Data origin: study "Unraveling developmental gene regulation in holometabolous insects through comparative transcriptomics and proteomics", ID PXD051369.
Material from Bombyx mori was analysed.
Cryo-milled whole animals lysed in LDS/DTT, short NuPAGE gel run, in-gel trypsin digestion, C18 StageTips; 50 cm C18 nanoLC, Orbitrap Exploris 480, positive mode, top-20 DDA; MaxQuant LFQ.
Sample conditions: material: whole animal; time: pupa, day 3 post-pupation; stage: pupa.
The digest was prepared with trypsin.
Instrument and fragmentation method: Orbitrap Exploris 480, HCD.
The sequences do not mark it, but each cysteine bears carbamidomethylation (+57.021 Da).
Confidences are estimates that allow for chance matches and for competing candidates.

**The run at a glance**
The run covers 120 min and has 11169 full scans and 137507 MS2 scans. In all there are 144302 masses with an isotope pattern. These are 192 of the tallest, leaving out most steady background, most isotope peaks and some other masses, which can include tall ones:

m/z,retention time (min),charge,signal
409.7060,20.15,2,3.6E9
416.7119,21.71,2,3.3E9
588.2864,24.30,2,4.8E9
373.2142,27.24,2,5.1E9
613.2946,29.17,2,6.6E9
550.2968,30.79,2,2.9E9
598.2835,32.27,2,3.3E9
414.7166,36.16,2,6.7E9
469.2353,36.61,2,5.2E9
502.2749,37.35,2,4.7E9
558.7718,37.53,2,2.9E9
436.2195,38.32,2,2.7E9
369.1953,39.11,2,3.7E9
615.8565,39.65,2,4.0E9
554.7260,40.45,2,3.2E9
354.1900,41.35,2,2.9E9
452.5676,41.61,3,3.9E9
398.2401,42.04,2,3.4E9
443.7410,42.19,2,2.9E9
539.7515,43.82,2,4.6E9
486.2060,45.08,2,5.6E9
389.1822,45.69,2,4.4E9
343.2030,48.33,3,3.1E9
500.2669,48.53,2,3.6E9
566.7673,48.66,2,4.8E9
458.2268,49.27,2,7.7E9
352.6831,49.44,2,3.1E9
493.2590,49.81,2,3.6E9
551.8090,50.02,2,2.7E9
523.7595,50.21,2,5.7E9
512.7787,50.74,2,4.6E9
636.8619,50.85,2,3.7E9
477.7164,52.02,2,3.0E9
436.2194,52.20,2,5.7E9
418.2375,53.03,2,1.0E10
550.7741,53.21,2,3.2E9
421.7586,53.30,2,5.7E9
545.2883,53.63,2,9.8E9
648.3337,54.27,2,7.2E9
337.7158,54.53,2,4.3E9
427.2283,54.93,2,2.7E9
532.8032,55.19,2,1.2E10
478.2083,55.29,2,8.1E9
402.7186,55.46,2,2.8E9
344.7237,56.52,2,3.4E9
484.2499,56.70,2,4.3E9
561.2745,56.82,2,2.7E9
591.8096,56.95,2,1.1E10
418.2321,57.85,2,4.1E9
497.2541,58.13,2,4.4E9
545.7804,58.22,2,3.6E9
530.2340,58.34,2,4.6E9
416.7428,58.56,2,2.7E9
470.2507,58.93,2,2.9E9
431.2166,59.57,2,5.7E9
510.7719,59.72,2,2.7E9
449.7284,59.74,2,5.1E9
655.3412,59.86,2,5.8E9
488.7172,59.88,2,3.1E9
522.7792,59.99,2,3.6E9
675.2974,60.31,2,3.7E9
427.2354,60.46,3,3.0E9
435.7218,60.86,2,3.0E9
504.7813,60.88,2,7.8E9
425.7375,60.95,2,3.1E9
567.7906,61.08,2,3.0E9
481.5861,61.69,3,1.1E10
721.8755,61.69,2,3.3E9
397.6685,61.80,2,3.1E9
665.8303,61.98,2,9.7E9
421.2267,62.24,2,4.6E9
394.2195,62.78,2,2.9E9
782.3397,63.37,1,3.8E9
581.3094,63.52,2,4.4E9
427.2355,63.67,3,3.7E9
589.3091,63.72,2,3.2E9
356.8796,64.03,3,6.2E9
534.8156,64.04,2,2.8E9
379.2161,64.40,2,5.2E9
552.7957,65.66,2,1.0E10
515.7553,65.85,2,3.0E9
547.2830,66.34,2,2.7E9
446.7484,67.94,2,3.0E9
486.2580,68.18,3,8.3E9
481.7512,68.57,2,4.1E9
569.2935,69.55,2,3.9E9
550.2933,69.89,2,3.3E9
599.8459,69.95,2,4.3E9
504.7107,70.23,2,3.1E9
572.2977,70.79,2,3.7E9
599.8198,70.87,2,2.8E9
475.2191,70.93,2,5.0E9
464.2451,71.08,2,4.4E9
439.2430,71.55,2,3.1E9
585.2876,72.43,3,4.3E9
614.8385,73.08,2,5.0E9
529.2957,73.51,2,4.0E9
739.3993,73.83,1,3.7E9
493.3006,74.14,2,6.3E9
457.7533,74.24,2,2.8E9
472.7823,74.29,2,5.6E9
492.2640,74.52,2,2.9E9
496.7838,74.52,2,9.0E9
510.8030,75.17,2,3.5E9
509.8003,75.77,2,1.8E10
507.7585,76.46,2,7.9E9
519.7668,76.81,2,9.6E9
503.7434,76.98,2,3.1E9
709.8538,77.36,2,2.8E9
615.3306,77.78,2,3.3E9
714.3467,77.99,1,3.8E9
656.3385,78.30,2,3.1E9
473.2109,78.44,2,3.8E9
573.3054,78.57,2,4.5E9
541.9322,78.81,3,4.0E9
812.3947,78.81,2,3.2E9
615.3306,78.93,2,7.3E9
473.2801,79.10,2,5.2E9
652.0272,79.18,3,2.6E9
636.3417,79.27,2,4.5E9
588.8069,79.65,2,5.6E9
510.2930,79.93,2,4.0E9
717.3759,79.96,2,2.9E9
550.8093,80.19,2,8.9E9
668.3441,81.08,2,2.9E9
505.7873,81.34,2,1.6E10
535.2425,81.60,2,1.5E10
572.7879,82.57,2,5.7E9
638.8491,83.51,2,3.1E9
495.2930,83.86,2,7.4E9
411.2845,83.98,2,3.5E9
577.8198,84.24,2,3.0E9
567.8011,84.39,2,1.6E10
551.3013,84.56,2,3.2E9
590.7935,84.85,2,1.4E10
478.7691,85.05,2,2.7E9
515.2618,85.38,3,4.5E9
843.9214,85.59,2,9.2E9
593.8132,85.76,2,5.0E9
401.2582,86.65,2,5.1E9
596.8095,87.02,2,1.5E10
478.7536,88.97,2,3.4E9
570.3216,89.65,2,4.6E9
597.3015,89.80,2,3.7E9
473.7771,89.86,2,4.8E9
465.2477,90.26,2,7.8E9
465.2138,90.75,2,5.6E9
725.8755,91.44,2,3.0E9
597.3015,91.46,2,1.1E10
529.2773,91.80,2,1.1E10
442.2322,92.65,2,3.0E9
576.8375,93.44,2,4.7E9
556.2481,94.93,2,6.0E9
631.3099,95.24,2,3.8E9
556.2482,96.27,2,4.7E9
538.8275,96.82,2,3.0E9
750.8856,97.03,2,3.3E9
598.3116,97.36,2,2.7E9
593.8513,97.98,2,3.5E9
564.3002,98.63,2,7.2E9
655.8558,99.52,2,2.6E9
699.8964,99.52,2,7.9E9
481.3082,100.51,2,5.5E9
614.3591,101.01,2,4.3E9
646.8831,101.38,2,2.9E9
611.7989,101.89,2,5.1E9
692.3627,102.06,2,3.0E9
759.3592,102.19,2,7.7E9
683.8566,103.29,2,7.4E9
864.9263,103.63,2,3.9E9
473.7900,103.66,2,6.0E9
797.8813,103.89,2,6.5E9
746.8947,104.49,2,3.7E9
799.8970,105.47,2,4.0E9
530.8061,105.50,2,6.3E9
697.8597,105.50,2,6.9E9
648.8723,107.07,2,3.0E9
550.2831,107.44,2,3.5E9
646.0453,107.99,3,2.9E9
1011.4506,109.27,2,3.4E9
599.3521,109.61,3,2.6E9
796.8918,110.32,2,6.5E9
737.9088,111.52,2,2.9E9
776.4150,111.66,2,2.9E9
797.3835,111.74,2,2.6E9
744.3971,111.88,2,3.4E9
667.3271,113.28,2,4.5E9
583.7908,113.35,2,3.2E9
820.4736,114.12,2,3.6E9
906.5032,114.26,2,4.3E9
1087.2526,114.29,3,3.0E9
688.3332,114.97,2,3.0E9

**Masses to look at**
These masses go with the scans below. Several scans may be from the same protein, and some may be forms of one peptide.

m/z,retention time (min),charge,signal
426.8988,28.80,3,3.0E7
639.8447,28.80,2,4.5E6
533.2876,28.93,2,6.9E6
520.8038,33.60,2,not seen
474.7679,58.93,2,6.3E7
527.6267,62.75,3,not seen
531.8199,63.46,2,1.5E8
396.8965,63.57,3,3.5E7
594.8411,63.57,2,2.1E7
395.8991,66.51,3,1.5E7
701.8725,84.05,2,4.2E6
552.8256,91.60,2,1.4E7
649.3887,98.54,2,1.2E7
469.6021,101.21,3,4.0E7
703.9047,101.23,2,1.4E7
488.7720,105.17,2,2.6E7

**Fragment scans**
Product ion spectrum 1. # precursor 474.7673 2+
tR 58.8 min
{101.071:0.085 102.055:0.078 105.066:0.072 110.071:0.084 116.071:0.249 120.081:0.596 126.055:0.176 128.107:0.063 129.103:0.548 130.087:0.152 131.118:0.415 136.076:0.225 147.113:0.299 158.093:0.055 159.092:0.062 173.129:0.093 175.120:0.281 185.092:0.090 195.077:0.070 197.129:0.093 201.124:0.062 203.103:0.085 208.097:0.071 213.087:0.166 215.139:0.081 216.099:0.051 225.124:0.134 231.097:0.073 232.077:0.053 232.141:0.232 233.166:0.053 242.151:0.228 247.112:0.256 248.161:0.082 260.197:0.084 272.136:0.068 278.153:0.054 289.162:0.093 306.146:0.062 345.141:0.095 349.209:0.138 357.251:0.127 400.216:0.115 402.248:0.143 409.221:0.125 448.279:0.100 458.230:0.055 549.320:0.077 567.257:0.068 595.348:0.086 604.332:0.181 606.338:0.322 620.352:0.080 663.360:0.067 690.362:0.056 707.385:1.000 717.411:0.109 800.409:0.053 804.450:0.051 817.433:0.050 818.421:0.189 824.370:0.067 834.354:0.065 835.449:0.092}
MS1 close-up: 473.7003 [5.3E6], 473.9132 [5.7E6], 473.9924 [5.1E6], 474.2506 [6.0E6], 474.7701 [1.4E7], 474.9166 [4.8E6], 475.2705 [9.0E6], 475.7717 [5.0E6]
First choice: LQTGFLNR, 99%
Peaks accounted for: imm(Q) (101.071), imm(F) (120.081), y1-NH3 (158.093), y1 (175.120), b2-NH3 (225.124), b2 (242.151), y2-NH3 (272.136), y2 (289.162), internal TGF (306.146), b4 (400.216), y3 (402.248), y7-H2O++ (409.221), y4 (549.320), y5 (606.338), y6-NH3 (690.362), y6 (707.385), y7-H2O (817.433), y7-NH3 (818.421), y7 (835.449)

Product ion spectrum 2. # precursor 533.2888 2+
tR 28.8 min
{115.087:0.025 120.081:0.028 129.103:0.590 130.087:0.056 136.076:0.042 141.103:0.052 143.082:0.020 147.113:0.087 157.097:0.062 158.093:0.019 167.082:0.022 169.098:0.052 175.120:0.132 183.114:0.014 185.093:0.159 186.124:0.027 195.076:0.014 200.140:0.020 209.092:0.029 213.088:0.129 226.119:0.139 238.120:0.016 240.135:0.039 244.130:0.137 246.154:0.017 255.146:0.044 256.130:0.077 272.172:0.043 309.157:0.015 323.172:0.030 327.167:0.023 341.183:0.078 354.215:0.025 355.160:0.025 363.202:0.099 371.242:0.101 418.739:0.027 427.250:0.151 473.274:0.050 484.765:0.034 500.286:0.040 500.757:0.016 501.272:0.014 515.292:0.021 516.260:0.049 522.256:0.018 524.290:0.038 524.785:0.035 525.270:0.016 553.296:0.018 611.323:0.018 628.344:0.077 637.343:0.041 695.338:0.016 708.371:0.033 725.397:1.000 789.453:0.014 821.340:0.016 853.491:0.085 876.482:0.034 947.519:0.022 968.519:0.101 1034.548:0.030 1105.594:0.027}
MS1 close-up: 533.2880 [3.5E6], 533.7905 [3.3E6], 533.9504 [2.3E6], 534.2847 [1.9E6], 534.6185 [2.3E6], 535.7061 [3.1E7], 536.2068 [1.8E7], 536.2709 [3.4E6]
First choice: PDKPQEPVR, 98%
Peaks accounted for: y1-NH3 (158.093), y1 (175.120), a2 (185.093), b2-H2O (195.076), b2 (213.088), internal PQ (226.119), internal DK (244.130), b3-H2O (323.172), b3 (341.183), y3-NH3 (354.215), internal PQE (355.160), y6++ (363.202), y3 (371.242), y7-NH3++ (418.739), y7++ (427.250), y8++ (484.765), y4 (500.286), precursor-H2O++ (524.290), y5-NH3 (611.323), y5 (628.344), b6 (695.338), y6-NH3 (708.371), y6 (725.397), y7 (853.491), y8 (968.519)

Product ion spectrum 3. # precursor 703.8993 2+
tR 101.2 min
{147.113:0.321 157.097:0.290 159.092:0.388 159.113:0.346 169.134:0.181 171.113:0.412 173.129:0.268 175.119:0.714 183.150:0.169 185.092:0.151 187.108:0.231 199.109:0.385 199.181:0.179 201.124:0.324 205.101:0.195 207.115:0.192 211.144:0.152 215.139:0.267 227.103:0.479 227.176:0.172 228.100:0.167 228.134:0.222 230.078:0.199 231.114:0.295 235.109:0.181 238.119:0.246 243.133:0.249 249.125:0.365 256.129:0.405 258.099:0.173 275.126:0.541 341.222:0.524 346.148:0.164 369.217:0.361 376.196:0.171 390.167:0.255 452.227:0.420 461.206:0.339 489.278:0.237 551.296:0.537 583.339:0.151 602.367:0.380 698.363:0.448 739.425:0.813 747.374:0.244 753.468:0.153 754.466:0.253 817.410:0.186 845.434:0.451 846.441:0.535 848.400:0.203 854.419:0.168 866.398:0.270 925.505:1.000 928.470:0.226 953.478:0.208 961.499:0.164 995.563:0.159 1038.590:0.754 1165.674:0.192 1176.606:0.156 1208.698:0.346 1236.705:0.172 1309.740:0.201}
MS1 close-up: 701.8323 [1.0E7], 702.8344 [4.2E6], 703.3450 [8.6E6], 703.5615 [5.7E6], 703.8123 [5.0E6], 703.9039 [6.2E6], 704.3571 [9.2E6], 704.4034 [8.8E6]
First choice: PTGILWHLLSNR, 99%
Peaks accounted for: imm(W) (159.092), a2 (171.113), y1 (175.119), b2 (199.109), a3 (228.134), b3-H2O (238.119), b3 (256.129), a4 (341.222), b4 (369.217), y3 (376.196), y4 (489.278), y5 (602.367), y6 (739.425), y7 (925.505), y8 (1038.590), y10 (1208.698), y11 (1309.740)

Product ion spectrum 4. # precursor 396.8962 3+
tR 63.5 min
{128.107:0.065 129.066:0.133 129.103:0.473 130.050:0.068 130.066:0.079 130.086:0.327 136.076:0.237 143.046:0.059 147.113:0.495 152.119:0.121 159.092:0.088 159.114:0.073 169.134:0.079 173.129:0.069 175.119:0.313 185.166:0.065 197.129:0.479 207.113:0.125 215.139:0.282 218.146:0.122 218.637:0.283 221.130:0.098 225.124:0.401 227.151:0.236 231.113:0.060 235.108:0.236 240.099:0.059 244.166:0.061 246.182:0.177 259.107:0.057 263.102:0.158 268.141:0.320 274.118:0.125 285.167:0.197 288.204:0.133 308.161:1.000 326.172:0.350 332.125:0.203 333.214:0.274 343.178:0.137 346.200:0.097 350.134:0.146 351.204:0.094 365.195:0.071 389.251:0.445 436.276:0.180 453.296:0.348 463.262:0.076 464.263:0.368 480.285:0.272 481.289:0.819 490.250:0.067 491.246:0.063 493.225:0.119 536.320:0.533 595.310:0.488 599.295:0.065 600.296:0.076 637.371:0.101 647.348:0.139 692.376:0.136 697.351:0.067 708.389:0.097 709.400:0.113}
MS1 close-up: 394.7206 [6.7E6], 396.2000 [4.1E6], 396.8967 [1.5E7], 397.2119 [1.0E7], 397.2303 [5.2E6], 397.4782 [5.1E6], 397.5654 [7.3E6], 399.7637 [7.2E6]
First choice: QRPVIDFSVK, 99%
Peaks accounted for: y1-H2O (129.103), y1-NH3 (130.086), y1 (147.113), y2 (246.182), b2-NH3 (268.141), b2 (285.167), internal DFS-H2O (332.125), y3 (333.214), b6-H2O++ (346.200), internal DFS (350.134), b3-NH3 (365.195), a4 (453.296), b4-NH3 (464.263), y4 (480.285), b4 (481.289), y5 (595.310), b6-NH3 (692.376), y6 (708.389), b6 (709.400)

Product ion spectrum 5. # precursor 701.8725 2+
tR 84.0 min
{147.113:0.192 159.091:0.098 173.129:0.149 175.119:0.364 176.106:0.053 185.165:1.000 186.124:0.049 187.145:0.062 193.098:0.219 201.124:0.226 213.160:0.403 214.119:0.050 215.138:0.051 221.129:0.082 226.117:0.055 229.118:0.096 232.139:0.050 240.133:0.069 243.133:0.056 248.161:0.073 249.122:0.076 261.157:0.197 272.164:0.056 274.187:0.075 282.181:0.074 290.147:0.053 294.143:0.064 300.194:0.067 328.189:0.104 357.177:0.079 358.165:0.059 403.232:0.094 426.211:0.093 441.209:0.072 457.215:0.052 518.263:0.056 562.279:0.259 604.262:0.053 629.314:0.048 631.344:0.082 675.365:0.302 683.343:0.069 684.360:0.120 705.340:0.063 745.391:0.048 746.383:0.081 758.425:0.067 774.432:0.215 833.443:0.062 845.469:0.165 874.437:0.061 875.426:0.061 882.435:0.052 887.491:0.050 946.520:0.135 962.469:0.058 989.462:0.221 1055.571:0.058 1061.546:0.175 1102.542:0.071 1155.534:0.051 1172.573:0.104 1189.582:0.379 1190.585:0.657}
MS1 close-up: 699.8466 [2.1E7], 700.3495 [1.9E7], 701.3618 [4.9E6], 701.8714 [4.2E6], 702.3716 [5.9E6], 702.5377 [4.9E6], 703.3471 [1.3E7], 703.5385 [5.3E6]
First choice: VIEDTAVLGCLGR, 99%
Peaks accounted for: y1 (175.119), a2 (185.165), b2 (213.160), internal IE-CO (215.138), y2 (232.139), internal IE (243.133), internal IED (358.165), y5 (562.279), b6 (629.314), y6 (675.365), y7 (774.432), y8 (845.469), y9 (946.520), y10 (1061.546), y11-H2O (1172.573), y11 (1190.585)

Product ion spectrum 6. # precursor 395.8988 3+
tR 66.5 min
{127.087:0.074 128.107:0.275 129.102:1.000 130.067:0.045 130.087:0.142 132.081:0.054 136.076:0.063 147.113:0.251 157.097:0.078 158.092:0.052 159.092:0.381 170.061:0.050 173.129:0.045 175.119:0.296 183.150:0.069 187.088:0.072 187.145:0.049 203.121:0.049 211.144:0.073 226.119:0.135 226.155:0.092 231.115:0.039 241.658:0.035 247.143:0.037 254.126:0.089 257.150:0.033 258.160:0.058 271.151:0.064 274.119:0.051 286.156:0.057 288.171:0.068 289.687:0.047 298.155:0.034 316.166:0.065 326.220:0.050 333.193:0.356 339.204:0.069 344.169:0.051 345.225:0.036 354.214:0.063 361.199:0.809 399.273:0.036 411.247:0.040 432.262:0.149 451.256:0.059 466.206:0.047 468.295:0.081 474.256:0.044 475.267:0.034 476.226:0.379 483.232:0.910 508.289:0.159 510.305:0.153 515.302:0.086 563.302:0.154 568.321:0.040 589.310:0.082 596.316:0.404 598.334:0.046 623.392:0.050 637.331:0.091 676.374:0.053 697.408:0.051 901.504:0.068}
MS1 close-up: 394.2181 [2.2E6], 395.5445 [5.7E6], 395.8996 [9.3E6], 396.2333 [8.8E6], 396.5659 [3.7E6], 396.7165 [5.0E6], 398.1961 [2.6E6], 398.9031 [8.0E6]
First choice: GVKPQIMVWK, 99%
Peaks accounted for: a2 (129.102), y1-NH3 (130.087), y1 (147.113), b2 (157.097), imm(W) (159.092), b5-NH3++ (247.143), y2-NH3 (316.166), y2 (333.193), internal PQI (339.204), internal KPQ (354.214), y3 (432.262), y7++ (451.256), b5 (510.305), y8++ (515.302), y4 (563.302), b6 (623.392), y7 (901.504)

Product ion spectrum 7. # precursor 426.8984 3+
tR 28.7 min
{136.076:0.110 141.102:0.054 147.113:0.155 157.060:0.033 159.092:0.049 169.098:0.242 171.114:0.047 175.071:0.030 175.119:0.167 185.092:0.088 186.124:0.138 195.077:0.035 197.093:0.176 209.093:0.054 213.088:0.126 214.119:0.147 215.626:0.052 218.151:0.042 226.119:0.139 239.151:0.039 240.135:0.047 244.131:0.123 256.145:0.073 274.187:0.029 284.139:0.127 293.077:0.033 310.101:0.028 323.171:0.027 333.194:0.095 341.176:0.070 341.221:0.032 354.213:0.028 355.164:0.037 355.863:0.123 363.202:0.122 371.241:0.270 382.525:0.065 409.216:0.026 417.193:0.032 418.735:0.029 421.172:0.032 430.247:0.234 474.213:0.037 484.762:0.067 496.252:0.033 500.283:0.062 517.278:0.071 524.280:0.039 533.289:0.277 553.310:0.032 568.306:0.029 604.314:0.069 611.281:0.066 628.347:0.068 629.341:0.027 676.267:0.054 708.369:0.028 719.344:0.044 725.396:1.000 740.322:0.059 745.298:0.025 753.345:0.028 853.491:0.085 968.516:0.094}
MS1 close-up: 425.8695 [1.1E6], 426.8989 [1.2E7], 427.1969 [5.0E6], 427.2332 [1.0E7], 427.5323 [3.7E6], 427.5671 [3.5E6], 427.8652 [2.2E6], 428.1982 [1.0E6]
Relative to scan 2, the neutral mass is about 213.11 Da heavier. Shared peaks include scan 2's y3, y4, y5, y6, y6++, y7, y8 and y8++.
First choice: VNPDKPQEPVR, 99%
Peaks accounted for: y1 (175.119), internal PD-CO (185.092), y3++ (186.124), b2-NH3 (197.093), internal PD (213.088), b2 (214.119), internal PQ (226.119), internal DK (244.131), y2 (274.187), y3-NH3 (354.213), internal PQE (355.164), y9+++ (355.863), y6++ (363.202), y3 (371.241), y7-NH3++ (418.735), y8++ (484.762), y4 (500.283), y9-H2O++ (524.280), y9++ (533.289), y5 (628.347), y6-NH3 (708.369), y6 (725.396), y7 (853.491), y8 (968.516)
Probable second peptide in the scan: KQCGSDSSPWK [z=3] - y1 (147.113), y2 (333.194), b3 (417.193), y3 (430.247), b4 (474.213), y4 (517.278), y5 (604.314)

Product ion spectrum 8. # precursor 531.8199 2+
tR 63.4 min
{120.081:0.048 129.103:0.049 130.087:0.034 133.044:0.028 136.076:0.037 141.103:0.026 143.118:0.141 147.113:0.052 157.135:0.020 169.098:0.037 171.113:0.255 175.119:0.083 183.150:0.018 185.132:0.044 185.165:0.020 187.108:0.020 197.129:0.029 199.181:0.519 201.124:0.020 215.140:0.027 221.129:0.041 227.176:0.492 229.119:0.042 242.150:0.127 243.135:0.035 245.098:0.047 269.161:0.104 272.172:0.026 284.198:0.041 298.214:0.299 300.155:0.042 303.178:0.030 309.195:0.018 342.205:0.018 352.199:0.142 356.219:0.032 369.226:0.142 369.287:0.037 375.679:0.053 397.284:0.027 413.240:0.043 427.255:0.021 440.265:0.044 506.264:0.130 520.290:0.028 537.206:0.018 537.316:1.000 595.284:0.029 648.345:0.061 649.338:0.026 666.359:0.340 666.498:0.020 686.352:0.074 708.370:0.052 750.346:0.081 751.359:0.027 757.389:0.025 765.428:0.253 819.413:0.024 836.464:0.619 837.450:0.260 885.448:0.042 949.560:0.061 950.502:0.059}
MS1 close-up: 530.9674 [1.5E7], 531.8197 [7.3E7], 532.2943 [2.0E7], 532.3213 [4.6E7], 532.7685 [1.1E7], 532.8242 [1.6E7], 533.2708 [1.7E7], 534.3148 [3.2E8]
First choice: LLAVEPAPPR, 99%
Peaks accounted for: internal PA-CO (141.103), internal AV-CO (143.118), internal PA (169.098), internal AV (171.113), y1 (175.119), a2 (199.181), internal VE-CO (201.124), b2 (227.176), internal VE (229.119), y5++ (269.161), y2 (272.172), internal LAV (284.198), b3 (298.214), internal AVE (300.155), y3-NH3 (352.199), y3 (369.226), a4 (369.287), b4 (397.284), internal LAVE (413.240), y4 (440.265), y5-NH3 (520.290), y5 (537.316), y6-H2O (648.345), y6-NH3 (649.338), y6 (666.359), y7 (765.428), y8 (836.464)

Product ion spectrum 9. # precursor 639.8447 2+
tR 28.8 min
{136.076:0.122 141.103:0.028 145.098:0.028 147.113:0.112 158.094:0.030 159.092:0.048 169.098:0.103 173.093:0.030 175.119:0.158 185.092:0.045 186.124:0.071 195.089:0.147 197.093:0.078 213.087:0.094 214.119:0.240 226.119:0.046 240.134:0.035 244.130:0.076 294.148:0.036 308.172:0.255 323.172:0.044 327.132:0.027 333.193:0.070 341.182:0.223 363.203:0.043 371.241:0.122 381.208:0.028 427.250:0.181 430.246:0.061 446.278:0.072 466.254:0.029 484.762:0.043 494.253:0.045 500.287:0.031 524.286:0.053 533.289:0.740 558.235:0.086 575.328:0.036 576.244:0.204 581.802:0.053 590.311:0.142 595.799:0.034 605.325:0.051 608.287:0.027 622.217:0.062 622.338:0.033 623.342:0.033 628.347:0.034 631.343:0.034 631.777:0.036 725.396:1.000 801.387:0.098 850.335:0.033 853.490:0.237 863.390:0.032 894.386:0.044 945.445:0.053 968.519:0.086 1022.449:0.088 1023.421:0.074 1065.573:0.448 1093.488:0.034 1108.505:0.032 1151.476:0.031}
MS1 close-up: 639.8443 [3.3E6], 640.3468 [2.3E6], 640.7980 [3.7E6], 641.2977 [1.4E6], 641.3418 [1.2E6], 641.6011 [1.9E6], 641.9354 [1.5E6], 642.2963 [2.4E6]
Same neutral mass as scan 7, at another charge and at about the same time. The peaks in common include scan 7's y4, y5, y6, y6++, y7, y8, y8++ and y9++.
First choice: VNPDKPQEPVR, 99%
Peaks accounted for: y1-NH3 (158.094), y1 (175.119), internal PD-CO (185.092), a2 (186.124), b2-NH3 (197.093), internal PD (213.087), b2 (214.119), internal PQ (226.119), internal DK (244.130), b3-NH3 (294.148), internal NPD (327.132), internal PDK (341.182), y6++ (363.203), y3 (371.241), y7++ (427.250), y8++ (484.762), b9-H2O++ (494.253), y4 (500.287), y9-H2O++ (524.286), y9++ (533.289), y10-NH3++ (581.802), y10++ (590.311), y5 (628.347), y6 (725.396), y7 (853.490), y8 (968.519), y9 (1065.573)
Probable second peptide in the scan: KQCGSDSSPWK [z=2] - y1 (147.113), y2 (333.193), y3 (430.246), b8 (850.335), y8 (863.390), y9 (1023.421), y10 (1151.476)

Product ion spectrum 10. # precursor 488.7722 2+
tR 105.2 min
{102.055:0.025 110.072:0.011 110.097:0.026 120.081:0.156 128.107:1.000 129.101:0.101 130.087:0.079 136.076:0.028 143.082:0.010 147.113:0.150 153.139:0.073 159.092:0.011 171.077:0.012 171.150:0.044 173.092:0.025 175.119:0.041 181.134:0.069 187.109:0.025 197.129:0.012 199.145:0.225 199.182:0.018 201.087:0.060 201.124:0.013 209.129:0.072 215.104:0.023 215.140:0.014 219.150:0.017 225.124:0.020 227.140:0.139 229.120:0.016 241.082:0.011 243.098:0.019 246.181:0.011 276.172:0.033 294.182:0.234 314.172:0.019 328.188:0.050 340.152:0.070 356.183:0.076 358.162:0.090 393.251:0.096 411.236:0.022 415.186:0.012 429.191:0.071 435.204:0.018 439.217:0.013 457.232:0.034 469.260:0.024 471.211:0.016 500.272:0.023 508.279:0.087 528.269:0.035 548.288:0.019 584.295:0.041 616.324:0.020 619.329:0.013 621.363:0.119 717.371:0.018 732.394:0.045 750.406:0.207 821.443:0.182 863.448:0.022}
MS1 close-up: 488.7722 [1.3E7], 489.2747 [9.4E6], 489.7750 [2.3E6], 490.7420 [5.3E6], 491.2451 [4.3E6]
First choice: [Acetyl]-LAELDVFK, 85%
Peaks accounted for: imm(E) (102.055), imm(F) (120.081), a1 (128.107), y1-H2O (129.101), y1-NH3 (130.087), y1 (147.113), internal AE-CO (173.092), internal DV-CO (187.109), a2 (199.145), internal AE (201.087), internal LD-CO (201.124), b2-H2O (209.129), internal DV (215.104), b2 (227.140), internal LD (229.120), y2-H2O (276.172), y2 (294.182), internal AEL (314.172), a3 (328.188), internal ELD-H2O (340.152), b3 (356.183), internal ELD (358.162), y3 (393.251), internal ELDV (457.232), y4 (508.279), b5 (584.295), y5 (621.363), y6-H2O (732.394), y6 (750.406), y7 (821.443)

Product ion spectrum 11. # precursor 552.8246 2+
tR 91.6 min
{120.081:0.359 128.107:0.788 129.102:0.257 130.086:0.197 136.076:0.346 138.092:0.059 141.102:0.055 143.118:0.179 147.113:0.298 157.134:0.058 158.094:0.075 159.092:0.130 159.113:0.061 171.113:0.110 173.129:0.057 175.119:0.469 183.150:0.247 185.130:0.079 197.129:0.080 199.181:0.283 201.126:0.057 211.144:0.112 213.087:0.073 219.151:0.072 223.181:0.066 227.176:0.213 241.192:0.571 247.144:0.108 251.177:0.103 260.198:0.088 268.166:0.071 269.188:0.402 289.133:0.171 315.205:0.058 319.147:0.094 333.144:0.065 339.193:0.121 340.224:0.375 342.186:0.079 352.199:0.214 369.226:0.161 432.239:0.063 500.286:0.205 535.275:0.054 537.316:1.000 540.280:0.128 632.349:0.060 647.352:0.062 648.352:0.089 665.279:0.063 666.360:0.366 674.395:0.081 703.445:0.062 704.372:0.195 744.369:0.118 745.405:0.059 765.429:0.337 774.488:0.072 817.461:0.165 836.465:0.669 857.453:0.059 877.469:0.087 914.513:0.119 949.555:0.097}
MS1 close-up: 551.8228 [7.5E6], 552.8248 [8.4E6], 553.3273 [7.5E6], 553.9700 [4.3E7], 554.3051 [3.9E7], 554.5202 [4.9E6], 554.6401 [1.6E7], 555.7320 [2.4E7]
Relative to scan 8, the neutral mass is about 42.01 Da heavier. The peaks in common include that scan's y1, y3, y5, y6, y7 and y8. Moved by the same mass: that scan's b2 to 269.188, b3 to 340.224.
First choice: [Acetyl]-LLAVEPAPPR, 85%
Peaks accounted for: a1 (128.107), internal AV-CO (143.118), internal LA-CO (157.134), y1-NH3 (158.094), internal AV (171.113), y1 (175.119), internal LA (185.130), a2 (241.192), b2-H2O (251.177), b2 (269.188), b3 (340.224), y3-NH3 (352.199), y3 (369.226), y5 (537.316), y6-H2O (648.352), y6 (666.360), y7 (765.429), y8 (836.465), y9 (949.555)

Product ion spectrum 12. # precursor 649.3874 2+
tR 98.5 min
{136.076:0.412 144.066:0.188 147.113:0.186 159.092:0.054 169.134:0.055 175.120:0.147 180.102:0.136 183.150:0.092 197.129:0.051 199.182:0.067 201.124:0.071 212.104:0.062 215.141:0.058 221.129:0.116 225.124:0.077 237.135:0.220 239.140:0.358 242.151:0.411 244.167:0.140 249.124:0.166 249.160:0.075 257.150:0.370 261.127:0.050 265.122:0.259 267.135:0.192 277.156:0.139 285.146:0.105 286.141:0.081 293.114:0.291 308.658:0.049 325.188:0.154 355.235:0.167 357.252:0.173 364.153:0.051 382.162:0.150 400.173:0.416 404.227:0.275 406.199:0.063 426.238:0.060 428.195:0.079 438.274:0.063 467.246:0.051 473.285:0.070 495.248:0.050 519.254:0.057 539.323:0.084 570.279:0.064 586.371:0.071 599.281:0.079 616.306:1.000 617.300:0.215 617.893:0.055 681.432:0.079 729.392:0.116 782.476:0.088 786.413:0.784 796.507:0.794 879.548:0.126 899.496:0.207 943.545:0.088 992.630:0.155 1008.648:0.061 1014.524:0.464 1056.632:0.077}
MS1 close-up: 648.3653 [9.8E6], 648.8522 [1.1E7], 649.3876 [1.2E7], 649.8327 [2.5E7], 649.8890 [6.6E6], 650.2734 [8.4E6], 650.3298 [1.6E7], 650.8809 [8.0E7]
First choice: LQLM[Oxidation]PILGQLR, 99%
Peaks accounted for: y1 (175.120), b2-NH3 (225.124), b2 (242.151), b3 (355.235), b4-CH4SO (438.274), y4 (473.285), y5 (586.371), y7 (796.507), y8-CH4SO (879.548), y8 (943.545), y9-CH4SO (992.630), y9 (1056.632)

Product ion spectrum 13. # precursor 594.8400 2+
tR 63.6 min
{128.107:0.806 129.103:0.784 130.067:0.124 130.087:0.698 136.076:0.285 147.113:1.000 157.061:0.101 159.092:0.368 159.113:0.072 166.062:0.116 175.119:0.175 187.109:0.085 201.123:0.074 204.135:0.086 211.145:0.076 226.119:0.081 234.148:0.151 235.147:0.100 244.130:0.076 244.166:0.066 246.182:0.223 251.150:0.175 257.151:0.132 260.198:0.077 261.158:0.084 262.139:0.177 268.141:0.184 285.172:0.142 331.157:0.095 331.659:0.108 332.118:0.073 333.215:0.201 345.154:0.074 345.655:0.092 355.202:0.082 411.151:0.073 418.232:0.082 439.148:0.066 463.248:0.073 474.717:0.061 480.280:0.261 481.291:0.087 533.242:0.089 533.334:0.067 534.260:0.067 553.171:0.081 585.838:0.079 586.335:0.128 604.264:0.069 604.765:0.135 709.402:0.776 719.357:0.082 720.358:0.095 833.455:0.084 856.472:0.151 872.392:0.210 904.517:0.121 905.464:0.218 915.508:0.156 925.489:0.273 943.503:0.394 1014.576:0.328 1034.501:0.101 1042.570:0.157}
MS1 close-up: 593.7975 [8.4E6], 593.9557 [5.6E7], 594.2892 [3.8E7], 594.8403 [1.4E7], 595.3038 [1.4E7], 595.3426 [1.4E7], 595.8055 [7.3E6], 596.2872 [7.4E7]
Same neutral mass as scan 4, in a different charge state and at about the same time. The peaks in common include that scan's b2, b4, b6, y1, y2, y3 and y4.
First choice: QRPVIDFSVK, 99%
Peaks accounted for: y1-H2O (129.103), y1-NH3 (130.087), y1 (147.113), internal SV-CO (159.113), internal SV (187.109), y2 (246.182), b2-NH3 (268.141), b2 (285.172), y3 (333.215), b6++ (355.202), y4 (480.280), b4 (481.291), precursor-H2O++ (585.838), precursor-NH3++ (586.335), b6 (709.402), b7 (856.472), y8 (904.517), a8 (915.508), b8-H2O (925.489), b8 (943.503), a9 (1014.576), b9 (1042.570)

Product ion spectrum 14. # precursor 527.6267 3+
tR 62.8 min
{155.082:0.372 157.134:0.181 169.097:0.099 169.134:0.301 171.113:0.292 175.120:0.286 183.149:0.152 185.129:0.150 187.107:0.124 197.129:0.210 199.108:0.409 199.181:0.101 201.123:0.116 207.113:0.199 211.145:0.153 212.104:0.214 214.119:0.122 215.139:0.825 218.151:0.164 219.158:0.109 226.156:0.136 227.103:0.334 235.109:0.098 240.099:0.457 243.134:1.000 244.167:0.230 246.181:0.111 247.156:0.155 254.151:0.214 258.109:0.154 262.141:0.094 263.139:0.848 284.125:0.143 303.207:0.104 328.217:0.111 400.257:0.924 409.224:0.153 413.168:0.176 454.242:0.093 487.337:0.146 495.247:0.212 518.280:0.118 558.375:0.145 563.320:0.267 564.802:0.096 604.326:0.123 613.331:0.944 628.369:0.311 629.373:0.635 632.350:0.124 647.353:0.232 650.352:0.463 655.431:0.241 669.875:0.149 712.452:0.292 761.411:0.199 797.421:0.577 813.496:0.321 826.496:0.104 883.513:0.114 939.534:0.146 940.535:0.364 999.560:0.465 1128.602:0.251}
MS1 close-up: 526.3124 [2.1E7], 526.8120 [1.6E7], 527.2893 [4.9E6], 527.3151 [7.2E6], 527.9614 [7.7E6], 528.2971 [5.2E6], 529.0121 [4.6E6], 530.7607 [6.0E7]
First choice: LELPEGETGPAAIRK, 99%
Peaks accounted for: a2 (215.139), b2 (243.134), internal PEG (284.125), y6++ (328.217), y12+++ (409.224), internal PEGE (413.168), y4 (487.337), y5 (558.375), y11++ (564.802), y12-H2O++ (604.326), y12++ (613.331), y6 (655.431), y13++ (669.875), y7 (712.452), y8 (813.496), y10 (999.560), y11 (1128.602)

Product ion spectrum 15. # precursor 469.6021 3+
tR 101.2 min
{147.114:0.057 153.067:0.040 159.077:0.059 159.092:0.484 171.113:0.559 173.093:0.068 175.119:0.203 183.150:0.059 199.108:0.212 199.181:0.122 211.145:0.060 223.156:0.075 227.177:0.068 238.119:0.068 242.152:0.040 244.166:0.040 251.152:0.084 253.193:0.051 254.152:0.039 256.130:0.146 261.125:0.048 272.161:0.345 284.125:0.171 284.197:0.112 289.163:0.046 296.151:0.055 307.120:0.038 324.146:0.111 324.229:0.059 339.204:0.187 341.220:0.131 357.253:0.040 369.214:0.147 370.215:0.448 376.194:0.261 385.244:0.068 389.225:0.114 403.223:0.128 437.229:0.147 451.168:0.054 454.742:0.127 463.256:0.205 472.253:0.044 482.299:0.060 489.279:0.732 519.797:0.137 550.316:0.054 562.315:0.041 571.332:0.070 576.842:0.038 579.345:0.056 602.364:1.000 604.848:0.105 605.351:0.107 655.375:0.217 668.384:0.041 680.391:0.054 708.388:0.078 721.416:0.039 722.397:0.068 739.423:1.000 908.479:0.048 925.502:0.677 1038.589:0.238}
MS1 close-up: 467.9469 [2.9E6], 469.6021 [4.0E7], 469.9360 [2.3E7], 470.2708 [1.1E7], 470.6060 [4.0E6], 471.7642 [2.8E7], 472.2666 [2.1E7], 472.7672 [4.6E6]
The same neutral mass as scan 3, at another charge and at about the same time. Recurring here: that scan's b4, y1, y3, y4, y5, y6, y7 and y8.
First choice: PTGILWHLLSNR, 99%
Peaks accounted for: internal TG (159.077), imm(W) (159.092), a2 (171.113), y1 (175.119), b2 (199.108), internal IL-CO (199.181), internal HL-CO (223.156), internal IL (227.177), b3-H2O (238.119), internal HL (251.152), internal TGI-H2O (254.152), b3 (256.130), internal TGI (272.161), internal GIL (284.197), y2 (289.163), internal WH-CO (296.151), internal WH (324.146), a4 (341.220), b4 (369.214), y6++ (370.215), y3 (376.194), internal TGIL (385.244), b7++ (403.223), internal LWH (437.229), y7-NH3++ (454.742), y7++ (463.256), y4-NH3 (472.253), b5 (482.299), y4 (489.279), y8++ (519.797), internal ILWH (550.316), y5 (602.364), y10++ (604.848), y10++ isotope (605.351), y11++ (655.375), b6 (668.384), y6-H2O (721.416), y6-NH3 (722.397), y6 (739.423), y7-NH3 (908.479), y7 (925.502), y8 (1038.589)

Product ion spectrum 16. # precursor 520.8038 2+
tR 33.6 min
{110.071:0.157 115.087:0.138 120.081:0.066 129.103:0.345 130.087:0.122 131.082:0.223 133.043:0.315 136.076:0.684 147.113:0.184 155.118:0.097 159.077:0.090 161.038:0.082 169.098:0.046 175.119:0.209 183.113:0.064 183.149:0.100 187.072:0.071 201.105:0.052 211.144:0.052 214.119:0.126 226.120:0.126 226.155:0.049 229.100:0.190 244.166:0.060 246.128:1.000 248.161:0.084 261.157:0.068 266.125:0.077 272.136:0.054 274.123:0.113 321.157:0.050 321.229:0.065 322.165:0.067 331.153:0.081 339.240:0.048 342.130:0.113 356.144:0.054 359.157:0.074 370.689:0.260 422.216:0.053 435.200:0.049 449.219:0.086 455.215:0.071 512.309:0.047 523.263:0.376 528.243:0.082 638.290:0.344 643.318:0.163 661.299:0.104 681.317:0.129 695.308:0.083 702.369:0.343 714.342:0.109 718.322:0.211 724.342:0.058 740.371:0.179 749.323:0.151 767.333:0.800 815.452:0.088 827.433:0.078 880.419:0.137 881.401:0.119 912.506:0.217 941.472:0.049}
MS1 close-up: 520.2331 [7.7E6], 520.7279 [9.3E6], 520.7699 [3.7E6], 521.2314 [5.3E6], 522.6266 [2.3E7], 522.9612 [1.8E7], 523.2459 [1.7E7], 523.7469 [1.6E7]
First choice: KPLPEEVTK, 90%
Peaks accounted for: y1-H2O (129.103), y1-NH3 (130.087), y1 (147.113), b2 (226.155), y2 (248.161), b3-H2O (321.229), b3 (339.240), y6 (702.369), y7 (815.452), y8 (912.506)
Probable second peptide in the scan: CLEDGQYR [z=2] - y1 (175.119), b2 (274.123), y4 (523.263), y5 (638.290), y6 (767.333), y7 (880.419)

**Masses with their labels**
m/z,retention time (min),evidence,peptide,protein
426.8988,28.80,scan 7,VNPDKPQEPVR,Methenyltetrahydrofolate synthase domain-containing protein (A0A8R2AK25)
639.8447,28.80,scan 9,VNPDKPQEPVR,Methenyltetrahydrofolate synthase domain-containing protein (A0A8R2AK25)
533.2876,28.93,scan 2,PDKPQEPVR,Methenyltetrahydrofolate synthase domain-containing protein (A0A8R2AK25)
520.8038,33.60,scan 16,KPLPEEVTK,Methenyltetrahydrofolate synthase domain-containing protein (A0A8R2AK25)
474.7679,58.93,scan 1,LQTGFLNR,Methenyltetrahydrofolate synthase domain-containing protein (A0A8R2AK25)
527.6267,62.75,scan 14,LELPEGETGPAAIRK,Methenyltetrahydrofolate synthase domain-containing protein (A0A8R2AK25)
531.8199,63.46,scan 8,LLAVEPAPPR,Methenyltetrahydrofolate synthase domain-containing protein (A0A8R2AK25)
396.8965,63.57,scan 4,QRPVIDFSVK,Methenyltetrahydrofolate synthase domain-containing protein (A0A8R2AK25)
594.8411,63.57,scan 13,QRPVIDFSVK,Methenyltetrahydrofolate synthase domain-containing protein (A0A8R2AK25)
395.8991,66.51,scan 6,GVKPQIMVWK,Methenyltetrahydrofolate synthase domain-containing protein (A0A8R2AK25)
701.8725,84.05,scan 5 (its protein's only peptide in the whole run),VIEDTAVLGCLGR,3-hydroxypropionyl-coenzyme A dehydratase (A0A8R2AF55) (rests on one peptide)
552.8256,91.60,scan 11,[Acetyl]-LLAVEPAPPR,Methenyltetrahydrofolate synthase domain-containing protein (A0A8R2AK25)
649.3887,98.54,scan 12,LQLM[Oxidation]PILGQLR,Methenyltetrahydrofolate synthase domain-containing protein (A0A8R2AK25)
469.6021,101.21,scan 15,PTGILWHLLSNR,Methenyltetrahydrofolate synthase domain-containing protein (A0A8R2AK25)
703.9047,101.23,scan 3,PTGILWHLLSNR,Methenyltetrahydrofolate synthase domain-containing protein (A0A8R2AK25)
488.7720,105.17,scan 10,[Acetyl]-LAELDVFK,Methenyltetrahydrofolate synthase domain-containing protein (A0A8R2AK25)

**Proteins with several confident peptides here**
- Scans 1, 2, 3, 4, 6, 7, 8, 9, 10, 11, 12, 13, 14, 15 and 16: 11 peptides of Methenyltetrahydrofolate synthase domain-containing protein (A0A8R2AK25). These scans cover residues 22-30, 70-77, 84-94, 111-133, 242-253, 255-265, 354-363, 384-393 and 448-457 of its 477 residues.